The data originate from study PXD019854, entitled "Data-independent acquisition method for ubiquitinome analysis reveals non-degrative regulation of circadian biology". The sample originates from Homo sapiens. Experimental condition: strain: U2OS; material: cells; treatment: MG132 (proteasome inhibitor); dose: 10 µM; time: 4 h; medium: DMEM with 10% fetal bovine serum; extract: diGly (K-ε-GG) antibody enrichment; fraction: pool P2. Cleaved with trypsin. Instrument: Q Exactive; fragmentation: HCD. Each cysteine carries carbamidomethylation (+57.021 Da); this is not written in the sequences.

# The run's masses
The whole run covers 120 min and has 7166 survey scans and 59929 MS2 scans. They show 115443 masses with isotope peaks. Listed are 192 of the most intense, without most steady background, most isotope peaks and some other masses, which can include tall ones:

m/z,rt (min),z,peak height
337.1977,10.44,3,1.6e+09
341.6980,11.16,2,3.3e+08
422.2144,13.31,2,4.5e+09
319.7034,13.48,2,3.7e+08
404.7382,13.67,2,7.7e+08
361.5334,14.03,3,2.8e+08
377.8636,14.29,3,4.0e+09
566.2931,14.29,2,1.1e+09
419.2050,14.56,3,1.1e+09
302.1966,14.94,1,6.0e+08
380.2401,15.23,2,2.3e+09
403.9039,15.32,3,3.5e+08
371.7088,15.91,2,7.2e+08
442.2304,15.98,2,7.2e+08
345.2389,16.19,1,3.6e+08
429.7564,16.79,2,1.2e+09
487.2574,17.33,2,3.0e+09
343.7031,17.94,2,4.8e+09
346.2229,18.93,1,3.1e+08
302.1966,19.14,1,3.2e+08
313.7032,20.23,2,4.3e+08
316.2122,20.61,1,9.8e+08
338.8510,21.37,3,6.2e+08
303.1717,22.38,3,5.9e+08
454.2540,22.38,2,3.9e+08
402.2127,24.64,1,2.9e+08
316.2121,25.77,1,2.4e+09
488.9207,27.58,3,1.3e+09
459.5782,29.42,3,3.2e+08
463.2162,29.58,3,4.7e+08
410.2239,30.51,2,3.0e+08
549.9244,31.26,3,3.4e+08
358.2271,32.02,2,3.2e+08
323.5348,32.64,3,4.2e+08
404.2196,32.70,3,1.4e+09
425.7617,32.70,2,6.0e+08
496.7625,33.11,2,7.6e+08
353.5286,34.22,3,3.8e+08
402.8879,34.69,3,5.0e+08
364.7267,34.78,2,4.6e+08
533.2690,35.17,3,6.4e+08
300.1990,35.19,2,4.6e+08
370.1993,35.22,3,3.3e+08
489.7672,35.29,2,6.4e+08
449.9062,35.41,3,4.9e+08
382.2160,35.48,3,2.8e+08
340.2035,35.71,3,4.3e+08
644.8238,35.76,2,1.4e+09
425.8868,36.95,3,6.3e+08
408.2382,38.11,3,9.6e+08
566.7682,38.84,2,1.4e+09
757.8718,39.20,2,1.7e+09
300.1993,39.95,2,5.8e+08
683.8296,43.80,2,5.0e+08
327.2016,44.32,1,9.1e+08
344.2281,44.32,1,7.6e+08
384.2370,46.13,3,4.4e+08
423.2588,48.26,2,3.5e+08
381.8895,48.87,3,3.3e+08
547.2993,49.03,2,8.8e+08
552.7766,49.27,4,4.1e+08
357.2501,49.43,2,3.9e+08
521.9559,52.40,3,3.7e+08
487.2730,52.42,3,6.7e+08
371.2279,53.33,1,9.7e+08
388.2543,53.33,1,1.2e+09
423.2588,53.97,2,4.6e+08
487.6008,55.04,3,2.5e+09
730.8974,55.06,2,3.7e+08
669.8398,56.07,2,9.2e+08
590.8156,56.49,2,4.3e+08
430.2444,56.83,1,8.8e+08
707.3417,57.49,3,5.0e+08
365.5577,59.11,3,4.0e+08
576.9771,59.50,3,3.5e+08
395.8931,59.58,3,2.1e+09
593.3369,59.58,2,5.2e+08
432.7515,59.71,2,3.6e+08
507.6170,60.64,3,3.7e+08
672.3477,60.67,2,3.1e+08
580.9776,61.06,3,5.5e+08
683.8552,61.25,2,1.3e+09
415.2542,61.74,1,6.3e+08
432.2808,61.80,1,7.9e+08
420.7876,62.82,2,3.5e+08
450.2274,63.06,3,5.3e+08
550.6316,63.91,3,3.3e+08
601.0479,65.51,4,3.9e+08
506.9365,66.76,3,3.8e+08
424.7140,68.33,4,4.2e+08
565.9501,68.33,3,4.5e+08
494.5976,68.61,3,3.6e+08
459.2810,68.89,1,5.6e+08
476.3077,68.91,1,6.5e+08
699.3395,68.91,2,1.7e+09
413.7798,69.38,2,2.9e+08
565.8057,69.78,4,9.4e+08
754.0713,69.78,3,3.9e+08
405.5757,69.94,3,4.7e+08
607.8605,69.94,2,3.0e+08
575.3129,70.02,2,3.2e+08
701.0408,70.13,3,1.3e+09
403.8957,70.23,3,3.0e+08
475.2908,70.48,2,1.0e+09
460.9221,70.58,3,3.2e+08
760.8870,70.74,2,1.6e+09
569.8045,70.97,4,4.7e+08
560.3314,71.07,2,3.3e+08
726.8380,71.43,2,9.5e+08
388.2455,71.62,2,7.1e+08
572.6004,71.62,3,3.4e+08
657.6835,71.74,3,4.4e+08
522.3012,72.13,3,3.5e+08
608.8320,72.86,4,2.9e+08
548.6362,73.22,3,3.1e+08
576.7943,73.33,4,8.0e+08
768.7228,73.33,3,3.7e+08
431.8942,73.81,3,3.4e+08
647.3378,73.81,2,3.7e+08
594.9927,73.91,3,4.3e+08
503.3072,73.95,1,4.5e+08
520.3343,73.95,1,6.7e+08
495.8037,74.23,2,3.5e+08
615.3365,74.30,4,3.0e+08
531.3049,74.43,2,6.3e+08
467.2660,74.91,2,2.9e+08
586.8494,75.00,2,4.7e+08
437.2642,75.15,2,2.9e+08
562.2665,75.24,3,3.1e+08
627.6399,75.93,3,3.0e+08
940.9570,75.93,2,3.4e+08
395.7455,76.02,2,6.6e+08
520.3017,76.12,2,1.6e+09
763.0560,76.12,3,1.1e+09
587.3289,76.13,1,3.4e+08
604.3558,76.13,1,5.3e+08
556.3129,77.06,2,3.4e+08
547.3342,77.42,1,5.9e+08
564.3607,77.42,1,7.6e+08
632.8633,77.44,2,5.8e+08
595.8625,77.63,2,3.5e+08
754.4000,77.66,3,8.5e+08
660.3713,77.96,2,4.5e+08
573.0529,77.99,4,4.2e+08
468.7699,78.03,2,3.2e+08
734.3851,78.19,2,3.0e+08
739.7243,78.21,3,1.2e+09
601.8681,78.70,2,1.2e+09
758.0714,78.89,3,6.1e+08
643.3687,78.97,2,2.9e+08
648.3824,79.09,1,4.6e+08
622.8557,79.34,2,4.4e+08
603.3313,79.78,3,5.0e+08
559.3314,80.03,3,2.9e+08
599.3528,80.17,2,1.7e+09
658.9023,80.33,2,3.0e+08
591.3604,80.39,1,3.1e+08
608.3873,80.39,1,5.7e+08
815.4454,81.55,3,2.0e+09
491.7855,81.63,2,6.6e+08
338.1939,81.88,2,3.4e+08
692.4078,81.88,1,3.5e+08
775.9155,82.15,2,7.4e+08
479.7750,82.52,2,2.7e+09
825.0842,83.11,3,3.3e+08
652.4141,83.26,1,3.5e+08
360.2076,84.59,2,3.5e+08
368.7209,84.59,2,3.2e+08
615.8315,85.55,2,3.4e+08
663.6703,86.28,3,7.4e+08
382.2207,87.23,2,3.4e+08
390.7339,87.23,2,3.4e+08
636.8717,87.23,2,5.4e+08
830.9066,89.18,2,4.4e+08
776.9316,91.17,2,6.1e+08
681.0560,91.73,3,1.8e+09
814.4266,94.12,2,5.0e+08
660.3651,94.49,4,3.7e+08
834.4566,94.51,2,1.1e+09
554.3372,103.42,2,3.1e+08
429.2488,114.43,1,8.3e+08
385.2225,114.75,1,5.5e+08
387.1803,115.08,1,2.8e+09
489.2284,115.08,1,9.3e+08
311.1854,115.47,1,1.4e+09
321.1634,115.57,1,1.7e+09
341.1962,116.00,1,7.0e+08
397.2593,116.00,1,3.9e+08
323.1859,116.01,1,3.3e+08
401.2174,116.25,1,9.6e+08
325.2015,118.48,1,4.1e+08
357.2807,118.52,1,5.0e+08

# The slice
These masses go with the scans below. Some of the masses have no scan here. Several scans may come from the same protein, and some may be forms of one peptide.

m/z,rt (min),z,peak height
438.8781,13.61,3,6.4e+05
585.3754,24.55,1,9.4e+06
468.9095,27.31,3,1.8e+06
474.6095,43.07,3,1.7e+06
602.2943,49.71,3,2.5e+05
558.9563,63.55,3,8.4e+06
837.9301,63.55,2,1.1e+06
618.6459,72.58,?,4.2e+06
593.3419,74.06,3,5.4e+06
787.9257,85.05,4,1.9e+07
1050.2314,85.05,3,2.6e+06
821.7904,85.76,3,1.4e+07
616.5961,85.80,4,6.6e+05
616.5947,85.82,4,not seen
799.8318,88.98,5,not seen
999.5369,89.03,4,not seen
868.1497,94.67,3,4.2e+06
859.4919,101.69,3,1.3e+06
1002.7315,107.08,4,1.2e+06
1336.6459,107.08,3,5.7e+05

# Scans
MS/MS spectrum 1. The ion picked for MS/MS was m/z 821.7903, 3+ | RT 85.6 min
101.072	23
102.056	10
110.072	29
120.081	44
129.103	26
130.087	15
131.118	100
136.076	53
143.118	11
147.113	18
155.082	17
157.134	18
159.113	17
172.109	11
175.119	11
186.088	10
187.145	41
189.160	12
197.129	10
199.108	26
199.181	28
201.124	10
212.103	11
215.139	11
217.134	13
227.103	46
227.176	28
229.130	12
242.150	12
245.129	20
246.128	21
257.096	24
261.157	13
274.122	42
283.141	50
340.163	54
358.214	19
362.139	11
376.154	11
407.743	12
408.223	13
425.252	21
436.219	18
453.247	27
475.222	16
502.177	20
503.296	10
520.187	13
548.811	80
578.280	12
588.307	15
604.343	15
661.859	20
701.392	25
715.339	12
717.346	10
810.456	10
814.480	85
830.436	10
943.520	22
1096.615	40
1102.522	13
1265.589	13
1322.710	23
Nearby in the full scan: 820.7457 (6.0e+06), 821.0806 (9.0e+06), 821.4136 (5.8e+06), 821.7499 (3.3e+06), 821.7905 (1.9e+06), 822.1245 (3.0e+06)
Annotation: 101.072 = imm. Q, 102.056 = imm. E, 129.103 = y1-H2O, 130.087 = y1-NH3, 147.113 = y1, 199.181 = a2, 227.176 = b2, 261.157 = y2, 283.141 = internal PGQ, 362.139 = internal M(ox)DV, 376.154 = internal IM(ox)D, 407.743 = y6²⁺, 475.222 = internal IM(ox)DV, 503.296 = y3, 548.811 = y9²⁺, 604.343 = y4, 661.859 = y11²⁺, 701.392 = b6, 814.480 = b7, 943.520 = b8, 1096.615 = y9, 1322.710 = y11
Candidates, best first:
1. ILIM(ox)DVIEVVPEPGQPLTK(gg)NK - confident, 98%

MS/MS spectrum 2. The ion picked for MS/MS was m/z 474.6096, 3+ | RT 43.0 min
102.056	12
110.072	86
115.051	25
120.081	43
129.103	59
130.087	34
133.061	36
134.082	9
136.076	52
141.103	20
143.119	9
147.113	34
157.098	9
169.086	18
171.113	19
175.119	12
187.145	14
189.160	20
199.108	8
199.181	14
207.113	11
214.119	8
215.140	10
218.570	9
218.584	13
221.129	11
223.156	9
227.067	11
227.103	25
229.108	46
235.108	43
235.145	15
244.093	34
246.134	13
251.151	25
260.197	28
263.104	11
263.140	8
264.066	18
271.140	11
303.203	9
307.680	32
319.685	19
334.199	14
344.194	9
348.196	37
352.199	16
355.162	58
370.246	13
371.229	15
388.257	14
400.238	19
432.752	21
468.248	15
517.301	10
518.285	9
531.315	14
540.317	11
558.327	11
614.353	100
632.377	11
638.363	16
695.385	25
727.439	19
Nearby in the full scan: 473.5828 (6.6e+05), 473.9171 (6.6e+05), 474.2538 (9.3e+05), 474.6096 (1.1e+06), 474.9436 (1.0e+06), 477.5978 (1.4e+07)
Annotation: 102.056 = imm. E, 110.072 = imm. H, 129.103 = y1-H2O, 130.087 = y1-NH3, 147.113 = y1, 214.119 = b3-H2O²⁺, 260.197 = y2, 307.680 = y5²⁺, 344.194 = b2, 348.196 = b5²⁺, 352.199 = internal TIH, 355.162 = internal PEQ, 370.246 = y3-H2O, 371.229 = y3-NH3, 388.257 = y3, 432.752 = y7²⁺, 468.248 = internal LPEQ, 517.301 = y4, 540.317 = b4-H2O, 558.327 = b4, 614.353 = y5, 638.363 = b10²⁺, 695.385 = b5, 727.439 = y6
Candidates, best first:
1. TK(gg)TIHLPEQLK - confident, 99%

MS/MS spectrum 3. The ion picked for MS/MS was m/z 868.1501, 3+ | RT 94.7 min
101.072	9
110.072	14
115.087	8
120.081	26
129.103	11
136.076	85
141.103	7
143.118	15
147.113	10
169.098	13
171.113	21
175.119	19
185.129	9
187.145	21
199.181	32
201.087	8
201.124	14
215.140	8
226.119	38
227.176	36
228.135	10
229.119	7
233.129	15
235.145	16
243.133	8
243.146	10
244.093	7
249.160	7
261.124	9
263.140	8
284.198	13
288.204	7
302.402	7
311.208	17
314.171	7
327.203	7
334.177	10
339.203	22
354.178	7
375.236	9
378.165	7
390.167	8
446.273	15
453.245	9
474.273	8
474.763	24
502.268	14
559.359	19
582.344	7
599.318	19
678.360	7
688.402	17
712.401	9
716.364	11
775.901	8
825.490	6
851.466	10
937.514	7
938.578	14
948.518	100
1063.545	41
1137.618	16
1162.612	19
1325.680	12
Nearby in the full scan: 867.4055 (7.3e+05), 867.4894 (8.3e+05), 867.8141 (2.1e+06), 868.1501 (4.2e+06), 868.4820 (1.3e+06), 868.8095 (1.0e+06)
Annotation: 101.072 = imm. Q, 136.076 = imm. Y, 141.103 = internal PA-CO, 143.118 = internal GL-CO, 169.098 = internal PA, 171.113 = internal GL, 175.119 = y1, 185.129 = internal LA, 199.181 = a2, 201.124 = internal SL, 215.140 = internal EL-CO, 226.119 = internal PAG, 227.176 = b2, 229.119 = internal DI, 233.129 = internal PY-CO, 235.145 = internal YV-CO, 243.133 = internal EL, 244.093 = internal QD, 261.124 = internal PY, 263.140 = internal YV, 288.204 = y2, 314.171 = internal ELA, 334.177 = internal GLY, 339.203 = internal IPAG, 375.236 = y3, 378.165 = internal YVD, 390.167 = internal PYE, 446.273 = y4, 474.763 = y8²⁺, 502.268 = internal PAGLY, 559.359 = y5, 582.344 = b10²⁺, 599.318 = internal IK(gg)QD, 688.402 = y6, 825.490 = b6, 851.466 = y7, 938.578 = b7, 948.518 = y8, 1063.545 = y9, 1162.612 = y10, 1325.680 = y11
Candidates, best first:
1. LLIK(gg)QDIPAGLYVDPYELASLR via the M+1 peak - confident, 99%

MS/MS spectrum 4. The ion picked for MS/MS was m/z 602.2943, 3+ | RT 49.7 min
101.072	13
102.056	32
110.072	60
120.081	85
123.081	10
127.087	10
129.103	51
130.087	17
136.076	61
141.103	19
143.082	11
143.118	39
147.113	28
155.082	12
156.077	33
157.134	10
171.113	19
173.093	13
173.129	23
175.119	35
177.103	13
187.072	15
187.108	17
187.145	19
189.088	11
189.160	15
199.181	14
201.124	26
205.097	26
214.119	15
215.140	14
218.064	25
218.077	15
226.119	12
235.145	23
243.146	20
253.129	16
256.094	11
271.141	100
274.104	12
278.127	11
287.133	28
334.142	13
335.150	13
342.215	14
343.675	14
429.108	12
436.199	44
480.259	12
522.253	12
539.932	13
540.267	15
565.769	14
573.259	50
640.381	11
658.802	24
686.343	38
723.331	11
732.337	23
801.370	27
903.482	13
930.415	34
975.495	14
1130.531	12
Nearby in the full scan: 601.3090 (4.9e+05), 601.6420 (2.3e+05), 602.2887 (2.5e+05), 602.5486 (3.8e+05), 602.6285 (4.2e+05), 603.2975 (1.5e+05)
Annotation: 102.056 = imm. E, 110.072 = imm. H, 120.081 = imm. F, 175.119 = y1, 256.094 = internal GES-H2O, 274.104 = internal GES, 278.127 = y4-H2O²⁺, 287.133 = y4²⁺, 334.142 = internal FGE, 335.150 = y2, 342.215 = b2, 343.675 = y5²⁺, 436.199 = y3, 522.253 = y8²⁺, 565.769 = y9²⁺, 573.259 = y4, 658.802 = y11²⁺, 686.343 = y5, 723.331 = y12-H2O²⁺, 732.337 = y12²⁺, 801.370 = y6, 930.415 = y7, 1130.531 = y9
Candidates, best first:
1. VK(gg)FGESIEDLHTCR - confident, 99%

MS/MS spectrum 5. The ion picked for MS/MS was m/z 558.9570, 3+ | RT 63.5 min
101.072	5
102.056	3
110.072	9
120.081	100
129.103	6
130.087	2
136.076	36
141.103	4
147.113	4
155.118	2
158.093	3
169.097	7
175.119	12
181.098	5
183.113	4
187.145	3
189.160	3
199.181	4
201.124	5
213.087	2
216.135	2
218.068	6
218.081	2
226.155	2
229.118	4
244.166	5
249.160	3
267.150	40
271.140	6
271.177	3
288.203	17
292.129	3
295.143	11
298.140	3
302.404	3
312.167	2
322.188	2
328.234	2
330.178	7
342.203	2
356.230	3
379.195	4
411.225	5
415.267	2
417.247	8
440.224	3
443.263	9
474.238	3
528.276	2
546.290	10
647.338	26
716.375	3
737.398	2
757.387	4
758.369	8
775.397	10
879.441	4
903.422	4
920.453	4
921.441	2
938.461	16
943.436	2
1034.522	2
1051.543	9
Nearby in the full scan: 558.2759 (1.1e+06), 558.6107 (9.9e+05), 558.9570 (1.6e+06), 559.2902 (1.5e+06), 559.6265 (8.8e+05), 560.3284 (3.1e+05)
Annotation: 101.072 = imm. Q, 102.056 = imm. E, 120.081 = imm. F, 136.076 = imm. Y, 158.093 = y1-NH3, 175.119 = y1, 267.150 = a2, 271.177 = y2-NH3, 288.203 = y2, 292.129 = internal YQ, 295.143 = b2, 312.167 = internal SK(gg)-H2O, 328.234 = internal K(gg)I-CO, 330.178 = internal SK(gg), 356.230 = internal K(gg)I, 379.195 = y6-H2O²⁺, 417.247 = y3, 443.263 = internal SK(gg)I, 528.276 = y4-H2O, 546.290 = y4, 647.338 = y5, 737.398 = b5, 757.387 = y6-H2O, 758.369 = y6-NH3, 775.397 = y6, 920.453 = y7-H2O, 921.441 = y7-NH3, 938.461 = y7, 1034.522 = y8-NH3, 1051.543 = y8
Candidates, best first:
1. FFSK(gg)IYQTEELR - confident, 99%

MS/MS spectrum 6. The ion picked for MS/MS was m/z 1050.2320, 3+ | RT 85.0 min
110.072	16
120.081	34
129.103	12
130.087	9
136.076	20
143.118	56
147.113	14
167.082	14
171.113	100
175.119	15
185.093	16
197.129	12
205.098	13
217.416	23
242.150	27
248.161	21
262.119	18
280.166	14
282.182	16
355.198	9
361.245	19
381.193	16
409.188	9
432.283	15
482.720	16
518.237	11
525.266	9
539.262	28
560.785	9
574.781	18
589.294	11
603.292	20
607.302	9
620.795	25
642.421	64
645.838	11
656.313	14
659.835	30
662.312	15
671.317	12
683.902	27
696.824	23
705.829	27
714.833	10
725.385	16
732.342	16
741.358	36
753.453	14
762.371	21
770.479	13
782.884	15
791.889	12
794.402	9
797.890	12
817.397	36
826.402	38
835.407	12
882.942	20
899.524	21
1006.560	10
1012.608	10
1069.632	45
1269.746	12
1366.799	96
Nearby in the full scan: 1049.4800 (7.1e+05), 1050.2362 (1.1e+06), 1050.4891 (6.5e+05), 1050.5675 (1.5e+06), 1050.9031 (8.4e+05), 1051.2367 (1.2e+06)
Annotation: 110.072 = imm. H, 129.103 = y1-H2O, 130.087 = y1-NH3, 136.076 = imm. Y, 143.118 = a2, 147.113 = y1, 167.082 = internal PS-H2O, 171.113 = b2, 185.093 = internal PS, 242.150 = b3, 248.161 = y2, 282.182 = internal PLA, 355.198 = internal PSLG, 361.245 = y3, 432.283 = y4, 603.292 = b12²⁺, 642.421 = y6, 656.313 = b7-H2O, 659.835 = b13²⁺, 683.902 = y13²⁺, 753.453 = y7-NH3, 770.479 = y7, 782.884 = b15-H2O²⁺, 791.889 = b15²⁺, 826.402 = b16-H2O²⁺, 835.407 = b16²⁺, 882.942 = b17-H2O²⁺, 899.524 = y8, 1012.608 = y9, 1069.632 = y10, 1269.746 = y12, 1366.799 = y13
Candidates, best first:
1. AVAPTM(ox)SLHGSHLYTSLPSLGLEQPLALTK - confident, 99%

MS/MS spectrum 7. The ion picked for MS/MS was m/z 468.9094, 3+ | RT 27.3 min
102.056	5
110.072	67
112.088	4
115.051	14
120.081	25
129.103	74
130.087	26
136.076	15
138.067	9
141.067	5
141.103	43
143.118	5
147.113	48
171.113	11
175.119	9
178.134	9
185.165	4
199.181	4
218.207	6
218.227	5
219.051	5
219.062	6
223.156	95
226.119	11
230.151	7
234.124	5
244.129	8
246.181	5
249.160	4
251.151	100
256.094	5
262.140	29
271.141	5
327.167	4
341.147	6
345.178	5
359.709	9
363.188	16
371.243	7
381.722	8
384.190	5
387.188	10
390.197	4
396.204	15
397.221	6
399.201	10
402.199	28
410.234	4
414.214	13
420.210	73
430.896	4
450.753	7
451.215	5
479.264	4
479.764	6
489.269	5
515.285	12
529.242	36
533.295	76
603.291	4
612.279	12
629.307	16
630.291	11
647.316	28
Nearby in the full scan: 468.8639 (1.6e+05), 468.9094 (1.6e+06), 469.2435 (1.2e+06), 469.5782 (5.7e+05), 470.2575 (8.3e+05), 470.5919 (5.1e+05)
Annotation: 110.072 = imm. H, 129.103 = y1-H2O, 130.087 = y1-NH3, 136.076 = imm. Y, 143.118 = internal LG-CO, 147.113 = y1, 171.113 = internal LG, 223.156 = a2, 244.129 = y2-H2O, 251.151 = b2, 262.140 = y2, 345.178 = y3-H2O, 363.188 = y3, 387.188 = internal LGTD, 396.204 = b3-H2O, 402.199 = y4-H2O, 414.214 = b3, 420.210 = y4, 515.285 = y5-H2O, 529.242 = b4, 533.295 = y5, 612.279 = b5-H2O, 630.291 = b5
Candidates, best first:
1. HIYDTK(gg)LGTDK - confident, 99%

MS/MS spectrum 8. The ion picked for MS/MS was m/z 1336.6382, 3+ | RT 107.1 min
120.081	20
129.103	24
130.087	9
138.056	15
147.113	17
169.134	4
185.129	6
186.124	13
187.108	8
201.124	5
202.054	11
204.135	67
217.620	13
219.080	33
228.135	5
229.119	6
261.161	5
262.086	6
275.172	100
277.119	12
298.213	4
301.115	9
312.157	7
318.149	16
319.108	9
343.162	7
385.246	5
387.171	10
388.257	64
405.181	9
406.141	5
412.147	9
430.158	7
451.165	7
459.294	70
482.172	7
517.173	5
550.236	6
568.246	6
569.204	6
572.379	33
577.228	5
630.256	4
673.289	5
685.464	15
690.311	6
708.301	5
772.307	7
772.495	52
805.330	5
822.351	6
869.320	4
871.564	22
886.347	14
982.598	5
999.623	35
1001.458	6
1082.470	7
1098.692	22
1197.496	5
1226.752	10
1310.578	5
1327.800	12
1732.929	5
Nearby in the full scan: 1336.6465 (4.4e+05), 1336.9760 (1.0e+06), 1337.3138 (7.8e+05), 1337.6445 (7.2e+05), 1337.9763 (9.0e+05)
Annotation: 120.081 = imm. F, 129.103 = y1-H2O, 130.087 = y1-NH3, 147.113 = y1, 185.129 = internal LA, 186.124 = y2-H2O, 187.108 = y2-NH3, 201.124 = internal SL, 204.135 = y2, 228.135 = internal QV, 229.119 = internal DL, 261.161 = internal LF, 262.086 = internal NM(ox), 275.172 = y3, 277.119 = internal FE, 298.213 = internal LLA, 301.115 = internal AND, 312.157 = internal PVD, 318.149 = internal MVS, 319.108 = internal GNM(ox), 343.162 = internal NDL, 385.246 = internal SLLA, 388.257 = y4, 406.141 = internal SGNM(ox), 430.158 = internal EAND, 459.294 = y5, 572.379 = y6, 685.464 = y7, 772.307 = b7, 772.495 = y8, 869.320 = b8-NH3, 871.564 = y9, 886.347 = b8, 982.598 = y10-NH3, 999.623 = y10, 1082.470 = b10, 1098.692 = y11, 1197.496 = b11, 1226.752 = y12, 1310.578 = b12, 1327.800 = y13, 1732.929 = y17
Candidates, best first:
1. AMVSYGM(diox)NPVDLFEANDLFESGNM(ox)TQVQVSLLALAGK - tentative, 50%
2. AM(diox)VSYGMNPVDLFEANDLFESGNM(ox)TQVQVSLLALAGK - doubtful, 35%
3. another sequence or form - doubtful, 15%
Too few site-determining ions to place the modification firmly.

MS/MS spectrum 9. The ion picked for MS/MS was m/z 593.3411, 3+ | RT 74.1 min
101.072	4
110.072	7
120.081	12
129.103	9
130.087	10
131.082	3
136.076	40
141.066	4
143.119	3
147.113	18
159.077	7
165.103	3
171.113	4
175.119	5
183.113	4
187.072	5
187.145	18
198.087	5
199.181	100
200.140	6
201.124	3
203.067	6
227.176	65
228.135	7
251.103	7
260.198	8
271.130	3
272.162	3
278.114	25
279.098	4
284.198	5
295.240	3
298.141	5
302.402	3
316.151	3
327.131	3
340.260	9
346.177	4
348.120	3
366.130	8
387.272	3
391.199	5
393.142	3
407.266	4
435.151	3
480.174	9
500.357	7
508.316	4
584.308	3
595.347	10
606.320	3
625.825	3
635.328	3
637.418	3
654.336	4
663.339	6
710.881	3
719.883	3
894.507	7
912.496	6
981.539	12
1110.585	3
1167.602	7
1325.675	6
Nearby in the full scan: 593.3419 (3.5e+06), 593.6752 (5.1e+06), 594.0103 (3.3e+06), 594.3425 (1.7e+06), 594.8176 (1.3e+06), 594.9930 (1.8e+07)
Annotation: 120.081 = imm. F, 129.103 = y1-H2O, 130.087 = y1-NH3, 131.082 = internal GT-CO, 141.066 = internal GT-H2O, 143.119 = internal LG-CO, 147.113 = y1, 159.077 = internal GT, 171.113 = internal LG, 187.072 = internal GE, 199.181 = a2, 227.176 = b2, 260.198 = y2, 272.162 = internal LGT, 284.198 = internal LLG, 340.260 = b3, 407.266 = y3, 508.316 = y4, 584.308 = y10²⁺, 595.347 = y5, 625.825 = y11-H2O²⁺, 654.336 = y12-H2O²⁺, 663.339 = y12²⁺, 710.881 = y13-H2O²⁺, 719.883 = y13²⁺, 894.507 = y7, 981.539 = y8, 1110.585 = y9, 1167.602 = y10, 1325.675 = y12
Candidates, best first:
1. LLLLGTGESGK(gg)STFIK - confident, 99%

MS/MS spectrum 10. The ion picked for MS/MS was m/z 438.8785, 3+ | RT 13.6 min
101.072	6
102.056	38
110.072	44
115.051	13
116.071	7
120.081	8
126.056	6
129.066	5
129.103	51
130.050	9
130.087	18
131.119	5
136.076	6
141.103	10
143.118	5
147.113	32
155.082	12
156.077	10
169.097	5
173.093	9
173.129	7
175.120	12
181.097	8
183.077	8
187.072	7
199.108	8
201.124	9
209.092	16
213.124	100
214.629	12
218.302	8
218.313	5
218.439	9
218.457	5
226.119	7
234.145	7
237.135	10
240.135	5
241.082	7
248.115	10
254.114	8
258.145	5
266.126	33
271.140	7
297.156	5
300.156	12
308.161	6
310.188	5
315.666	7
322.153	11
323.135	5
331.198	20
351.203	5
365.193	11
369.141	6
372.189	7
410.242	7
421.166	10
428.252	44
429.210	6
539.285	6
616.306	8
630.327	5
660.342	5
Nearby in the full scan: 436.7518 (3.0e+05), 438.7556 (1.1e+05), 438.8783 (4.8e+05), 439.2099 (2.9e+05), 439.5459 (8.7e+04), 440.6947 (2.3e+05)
Annotation: 102.056 = a1, 129.103 = y1-H2O, 130.087 = y1-NH3, 147.113 = y1, 173.093 = a2, 183.077 = b2-H2O, 214.629 = y4²⁺, 234.145 = y2, 254.114 = b3-H2O, 331.198 = y3, 369.141 = b4-H2O, 410.242 = y4-H2O, 428.252 = y4, 429.210 = internal ADK(gg), 539.285 = y5-H2O
Candidates, best first:
1. EAADK(gg)EEPPSK - fairly confident, 90%

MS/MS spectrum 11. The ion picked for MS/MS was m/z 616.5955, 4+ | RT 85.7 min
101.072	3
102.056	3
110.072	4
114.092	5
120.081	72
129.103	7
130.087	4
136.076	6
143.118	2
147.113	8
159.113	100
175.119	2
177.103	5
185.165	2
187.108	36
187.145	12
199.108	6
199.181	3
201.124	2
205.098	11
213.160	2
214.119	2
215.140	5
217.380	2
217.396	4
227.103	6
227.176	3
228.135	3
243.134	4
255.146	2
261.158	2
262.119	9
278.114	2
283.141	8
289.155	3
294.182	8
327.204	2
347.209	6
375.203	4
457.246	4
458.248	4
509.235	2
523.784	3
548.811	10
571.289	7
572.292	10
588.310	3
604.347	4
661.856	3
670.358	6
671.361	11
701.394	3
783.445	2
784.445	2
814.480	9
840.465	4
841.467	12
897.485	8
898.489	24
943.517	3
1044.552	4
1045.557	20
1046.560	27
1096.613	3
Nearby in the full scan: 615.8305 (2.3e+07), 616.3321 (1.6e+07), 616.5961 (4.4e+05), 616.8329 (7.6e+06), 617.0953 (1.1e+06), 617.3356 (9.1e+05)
Same neutral mass as scan 1, in a different charge state and at about the same time. Shared peaks include that scan's b7, b8, y1, y2, y4, y9, y9²⁺ and y11²⁺.
Annotation: 101.072 = imm. Q, 102.056 = imm. E, 129.103 = y1-H2O, 130.087 = y1-NH3, 147.113 = y1, 199.181 = a2, 227.176 = b2, 261.158 = y2, 548.811 = y9²⁺, 604.347 = y4, 661.856 = y11²⁺, 701.394 = b6, 814.480 = b7, 943.517 = b8, 1096.613 = y9
Candidates, best first:
1. ILIM(ox)DVIEVVPEPGQPLTK(gg)NK - fairly confident, 85%
2. another sequence or form - doubtful, 15%
Probable second peptide in the scan: SVFGGLVNYFK (2+, m/z 615.83): 187.108 = b2, 294.182 = y2, 457.246 = y3, 571.289 = y4, 670.358 = y5, 783.445 = y6, 840.465 = y7, 897.485 = y8, 1044.552 = y9

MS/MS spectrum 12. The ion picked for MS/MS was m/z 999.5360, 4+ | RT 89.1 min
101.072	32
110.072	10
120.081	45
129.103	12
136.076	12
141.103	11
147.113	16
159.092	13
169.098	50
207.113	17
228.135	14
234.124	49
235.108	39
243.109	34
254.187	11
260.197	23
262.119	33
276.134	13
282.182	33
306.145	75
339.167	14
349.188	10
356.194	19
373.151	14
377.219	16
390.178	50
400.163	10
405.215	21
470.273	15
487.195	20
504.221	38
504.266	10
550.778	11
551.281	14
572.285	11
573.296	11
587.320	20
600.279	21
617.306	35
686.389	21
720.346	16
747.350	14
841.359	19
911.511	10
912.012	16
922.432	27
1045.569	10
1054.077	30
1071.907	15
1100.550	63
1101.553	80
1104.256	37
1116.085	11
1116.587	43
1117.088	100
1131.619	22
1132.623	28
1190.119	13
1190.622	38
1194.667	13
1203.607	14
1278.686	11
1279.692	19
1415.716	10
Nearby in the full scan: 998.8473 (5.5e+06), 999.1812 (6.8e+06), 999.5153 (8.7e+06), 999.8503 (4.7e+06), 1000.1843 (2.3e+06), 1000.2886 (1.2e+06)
Annotation: 101.072 = imm. Q, 110.072 = imm. H, 120.081 = imm. F, 129.103 = y1-H2O, 136.076 = imm. Y, 147.113 = y1, 207.113 = a2, 235.108 = b2, 282.182 = internal PAI, 306.145 = b3, 349.188 = internal PPPG, 377.219 = a4, 405.215 = b4, 470.273 = y4, 686.389 = b7, 911.511 = y16²⁺, 912.012 = y16²⁺ isotope, 1045.569 = y19-NH3²⁺, 1054.077 = y19²⁺, 1131.619 = b12, 1132.623 = b12 isotope, 1194.667 = y22²⁺
Candidates, best first:
1. SFAVPAIPPPGPPTYDPALPSTPLLSQQALNHHIHSVK - fairly confident, 90%
Probable second peptide in the scan: NFQNIFPPSATLHLSNIPPSVSEEDLK (3+, m/z 998.85): 260.197 = y2, 262.119 = b2, 390.178 = b3, 504.221 = b4, 504.266 = y4, 617.306 = b5, 720.346 = y6, 1100.550 = y10

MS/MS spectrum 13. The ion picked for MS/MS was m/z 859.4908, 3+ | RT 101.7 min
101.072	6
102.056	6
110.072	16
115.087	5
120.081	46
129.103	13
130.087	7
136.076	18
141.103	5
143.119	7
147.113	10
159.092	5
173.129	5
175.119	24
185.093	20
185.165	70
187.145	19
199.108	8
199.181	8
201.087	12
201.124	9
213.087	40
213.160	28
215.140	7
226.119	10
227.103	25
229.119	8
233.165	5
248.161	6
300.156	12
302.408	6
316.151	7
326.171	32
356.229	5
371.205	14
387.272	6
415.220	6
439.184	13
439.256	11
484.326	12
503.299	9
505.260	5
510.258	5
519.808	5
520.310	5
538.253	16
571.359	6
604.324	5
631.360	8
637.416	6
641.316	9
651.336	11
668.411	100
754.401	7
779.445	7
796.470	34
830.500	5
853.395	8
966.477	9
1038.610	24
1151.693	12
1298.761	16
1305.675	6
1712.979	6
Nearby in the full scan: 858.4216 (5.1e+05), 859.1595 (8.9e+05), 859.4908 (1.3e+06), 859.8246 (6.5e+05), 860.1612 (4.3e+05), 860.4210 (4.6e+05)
Annotation: 101.072 = imm. Q, 102.056 = imm. E, 120.081 = imm. F, 173.129 = internal IS-CO, 175.119 = y1, 185.093 = internal PS, 185.165 = a2, 199.108 = internal PE-CO, 201.124 = internal IS, 213.087 = internal PD, 213.160 = b2, 226.119 = internal QP, 227.103 = internal PE, 229.119 = internal EV, 316.151 = internal ISD, 326.171 = internal LPD, 356.229 = internal LK(gg), 371.205 = internal K(gg)Q, 387.272 = y3, 415.220 = internal VISD, 439.184 = internal PDPE, 439.256 = internal PEVI, 484.326 = y4, 503.299 = internal FLK(gg), 519.808 = y8²⁺, 520.310 = y8²⁺ isotope, 538.253 = internal PDPEV, 571.359 = y5, 631.360 = internal FLK(gg)Q, 641.316 = internal PEVISD, 651.336 = b6, 668.411 = y6, 779.445 = y7-NH3, 796.470 = y7, 1038.610 = y8, 1151.693 = y9, 1298.761 = y10, 1712.979 = y14
Candidates, best first:
1. VLPDPEVISDLVFLK(gg)QPSPLVR via the M+1 peak - confident, 99%

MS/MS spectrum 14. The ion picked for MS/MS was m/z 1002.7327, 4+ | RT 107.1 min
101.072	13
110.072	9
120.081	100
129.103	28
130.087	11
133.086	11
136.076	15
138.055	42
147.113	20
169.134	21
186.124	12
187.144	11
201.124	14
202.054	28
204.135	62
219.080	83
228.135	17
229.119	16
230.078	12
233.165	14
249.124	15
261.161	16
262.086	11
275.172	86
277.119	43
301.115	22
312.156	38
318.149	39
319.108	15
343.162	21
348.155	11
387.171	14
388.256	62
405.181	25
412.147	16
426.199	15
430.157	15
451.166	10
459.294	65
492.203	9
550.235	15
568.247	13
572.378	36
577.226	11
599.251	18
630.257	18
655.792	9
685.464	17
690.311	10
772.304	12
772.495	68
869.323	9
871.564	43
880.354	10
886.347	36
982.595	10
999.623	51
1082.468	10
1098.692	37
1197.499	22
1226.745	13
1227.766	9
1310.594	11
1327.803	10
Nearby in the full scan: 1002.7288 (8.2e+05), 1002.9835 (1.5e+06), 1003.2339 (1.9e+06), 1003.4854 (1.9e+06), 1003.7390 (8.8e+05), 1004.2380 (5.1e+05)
Annotation: 101.072 = imm. Q, 120.081 = imm. F, 129.103 = y1-H2O, 130.087 = y1-NH3, 136.076 = imm. Y, 147.113 = y1, 186.124 = y2-H2O, 201.124 = internal SL, 204.135 = y2, 228.135 = internal QV, 229.119 = internal DL, 230.078 = internal ND, 233.165 = internal LF-CO, 249.124 = internal FE-CO, 261.161 = internal LF, 262.086 = internal NM(ox), 275.172 = y3, 277.119 = internal FE, 301.115 = internal AND, 312.156 = internal PVD, 318.149 = internal MVS, 319.108 = internal GNM(ox), 343.162 = internal NDL, 348.155 = internal FEA, 388.256 = y4, 426.199 = internal NPVD, 430.157 = internal EAND, 459.294 = y5, 572.378 = y6, 685.464 = y7, 772.304 = b7, 772.495 = y8, 869.323 = b8-NH3, 871.564 = y9, 886.347 = b8, 982.595 = y10-NH3, 999.623 = y10, 1082.468 = b10, 1098.692 = y11, 1197.499 = b11, 1226.745 = y12, 1327.803 = y13
Candidates, best first:
1. AMVSYGM(diox)NPVDLFEANDLFESGNM(ox)TQVQVSLLALAGK - tentative, 45%
2. AM(diox)VSYGMNPVDLFEANDLFESGNM(ox)TQVQVSLLALAGK - tentative, 40%
3. another sequence or form - doubtful, 15%
Too few site-determining ions to place the modification firmly.

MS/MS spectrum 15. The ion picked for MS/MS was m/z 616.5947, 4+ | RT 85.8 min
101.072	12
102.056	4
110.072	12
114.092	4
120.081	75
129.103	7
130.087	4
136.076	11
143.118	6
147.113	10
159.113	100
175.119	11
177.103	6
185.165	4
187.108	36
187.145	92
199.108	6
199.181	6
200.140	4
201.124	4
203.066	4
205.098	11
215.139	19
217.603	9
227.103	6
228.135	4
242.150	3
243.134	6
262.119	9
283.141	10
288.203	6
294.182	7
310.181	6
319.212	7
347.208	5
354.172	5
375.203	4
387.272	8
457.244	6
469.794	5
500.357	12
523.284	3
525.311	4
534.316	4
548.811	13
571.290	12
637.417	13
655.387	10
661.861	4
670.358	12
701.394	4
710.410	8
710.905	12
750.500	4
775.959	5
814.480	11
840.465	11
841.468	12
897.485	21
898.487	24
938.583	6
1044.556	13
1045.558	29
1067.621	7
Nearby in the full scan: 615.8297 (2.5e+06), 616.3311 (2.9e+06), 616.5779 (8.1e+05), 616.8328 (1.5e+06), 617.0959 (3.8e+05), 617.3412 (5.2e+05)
The same neutral mass as scan 1, at another charge and at about the same time. Recurring here: scan 1's b6, b7, y1, y9²⁺ and y11²⁺.
Annotation: 101.072 = imm. Q, 102.056 = imm. E, 129.103 = y1-H2O, 130.087 = y1-NH3, 147.113 = y1, 199.181 = a2, 548.811 = y9²⁺, 661.861 = y11²⁺, 701.394 = b6, 814.480 = b7
Candidates, best first:
1. ILIM(ox)DVIEVVPEPGQPLTK(gg)NK - leaning, 70%
2. ILIM(ox)DVIEVVPEPGQPLTKNK(gg) - doubtful, 20%
Too few site-determining ions to place the modification firmly.
Probable second peptide in the scan: SVFGGLVNYFK (2+, m/z 615.83): 187.108 = b2, 294.182 = y2, 457.244 = y3, 571.290 = y4, 670.358 = y5, 840.465 = y7, 897.485 = y8, 1044.556 = y9

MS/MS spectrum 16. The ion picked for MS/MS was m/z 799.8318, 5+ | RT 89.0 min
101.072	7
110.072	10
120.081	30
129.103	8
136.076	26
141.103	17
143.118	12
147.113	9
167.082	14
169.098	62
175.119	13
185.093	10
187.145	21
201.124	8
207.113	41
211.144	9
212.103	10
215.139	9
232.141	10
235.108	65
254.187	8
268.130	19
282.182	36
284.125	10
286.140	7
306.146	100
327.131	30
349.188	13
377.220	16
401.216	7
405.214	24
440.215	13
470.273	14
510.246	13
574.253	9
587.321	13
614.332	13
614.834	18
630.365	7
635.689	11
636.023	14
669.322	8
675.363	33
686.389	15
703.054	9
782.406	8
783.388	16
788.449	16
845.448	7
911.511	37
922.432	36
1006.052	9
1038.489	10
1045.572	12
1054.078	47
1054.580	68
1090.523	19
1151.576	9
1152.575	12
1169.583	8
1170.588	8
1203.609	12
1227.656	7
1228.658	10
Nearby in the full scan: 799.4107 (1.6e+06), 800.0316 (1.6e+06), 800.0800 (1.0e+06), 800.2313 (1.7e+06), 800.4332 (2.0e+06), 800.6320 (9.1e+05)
The same neutral mass as scan 12, in a different charge state and at about the same time. Recurring here: scan 12's b2, b3, b4, b7, y1, y4, y16²⁺ and y19²⁺.
Annotation: 101.072 = imm. Q, 110.072 = imm. H, 120.081 = imm. F, 129.103 = y1-H2O, 136.076 = imm. Y, 147.113 = y1, 207.113 = a2, 235.108 = b2, 268.130 = internal PST-H2O, 282.182 = internal PAI, 284.125 = internal DPA, 286.140 = internal PST, 306.146 = b3, 349.188 = internal PPPG, 377.220 = a4, 405.214 = b4, 470.273 = y4, 574.253 = internal PPTYD, 686.389 = b7, 703.054 = y19³⁺, 911.511 = y16²⁺, 1045.572 = y19-NH3²⁺, 1054.078 = y19²⁺, 1054.580 = y19²⁺ isotope
Candidates, best first:
1. SFAVPAIPPPGPPTYDPALPSTPLLSQQALNHHIHSVK - tentative, 60%
2. another sequence or form - tentative, 40%

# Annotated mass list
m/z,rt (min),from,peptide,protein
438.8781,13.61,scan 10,EAADK(gg)EEPPSK,CPSF1
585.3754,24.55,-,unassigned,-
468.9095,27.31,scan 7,HIYDTK(gg)LGTDK,CNN2
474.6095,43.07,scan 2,TK(gg)TIHLPEQLK,TEX10
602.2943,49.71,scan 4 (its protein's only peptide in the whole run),VK(gg)FGESIEDLHTCR,PIGX (rests on one peptide)
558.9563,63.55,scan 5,FFSK(gg)IYQTEELR,TEX10
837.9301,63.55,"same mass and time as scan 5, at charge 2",FFSK(gg)IYQTEELR,TEX10
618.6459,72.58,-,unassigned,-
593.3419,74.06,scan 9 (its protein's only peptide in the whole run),LLLLGTGESGK(gg)STFIK,GNAQ (or a close relative) (rests on one peptide)
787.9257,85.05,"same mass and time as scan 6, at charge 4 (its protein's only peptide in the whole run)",AVAPTM(ox)SLHGSHLYTSLPSLGLEQPLALTK,VGLL4 (rests on one peptide)
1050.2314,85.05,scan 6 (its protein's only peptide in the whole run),AVAPTM(ox)SLHGSHLYTSLPSLGLEQPLALTK,VGLL4 (rests on one peptide)
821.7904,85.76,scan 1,ILIM(ox)DVIEVVPEPGQPLTK(gg)NK,CPSF1
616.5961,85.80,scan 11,ILIM(ox)DVIEVVPEPGQPLTK(gg)NK,CPSF1
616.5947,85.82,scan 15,ILIM(ox)DVIEVVPEPGQPLTK(gg)NK (site uncertain),CPSF1
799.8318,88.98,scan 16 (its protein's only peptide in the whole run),SFAVPAIPPPGPPTYDPALPSTPLLSQQALNHHIHSVK (uncertain),"NEO1, if the peptide is right (rests on one peptide)"
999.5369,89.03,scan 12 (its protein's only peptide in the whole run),SFAVPAIPPPGPPTYDPALPSTPLLSQQALNHHIHSVK,NEO1 (rests on one peptide)
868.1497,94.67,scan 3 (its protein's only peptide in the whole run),LLIK(gg)QDIPAGLYVDPYELASLR via the M+1 peak,PIGX (rests on one peptide)
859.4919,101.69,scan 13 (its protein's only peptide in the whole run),VLPDPEVISDLVFLK(gg)QPSPLVR via the M+1 peak,NEO1 (rests on one peptide)
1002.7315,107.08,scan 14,AMVSYGM(diox)NPVDLFEANDLFESGNM(ox)TQVQVSLLALAGK (site uncertain),CNN2
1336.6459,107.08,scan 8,AMVSYGM(diox)NPVDLFEANDLFESGNM(ox)TQVQVSLLALAGK (site uncertain),CNN2

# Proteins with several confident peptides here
- Scans 1, 10, 11 and 15: 2 peptides of Cleavage and polyadenylation specificity factor subunit 1 (CPSF1, Q10570). These scans cover residues 410-420 and 1139-1159 of its 1443 residues.
- Scans 2 and 5: 2 peptides of Testis-expressed protein 10 (TEX10, Q9NXF1). These scans cover residues 35-45 and 526-537 of its 929 residues.
- Scans 3 and 4: 2 peptides of GPI alpha-1,4-mannosyltransferase I, stabilizing subunit (PIGX, Q8TBF5). These scans cover residues 65-100 of its 258 residues.
- Scans 7, 8 and 14: 2 peptides of Calponin-2 (CNN2, Q99439). These scans cover residues 94-130 and 229-239 of its 309 residues.
- Scans 12 and 13: 2 peptides of Neogenin (NEO1, Q92859). These scans cover residues 239-260 and 1361-1398 of its 1461 residues. Scan 16 may belong here too.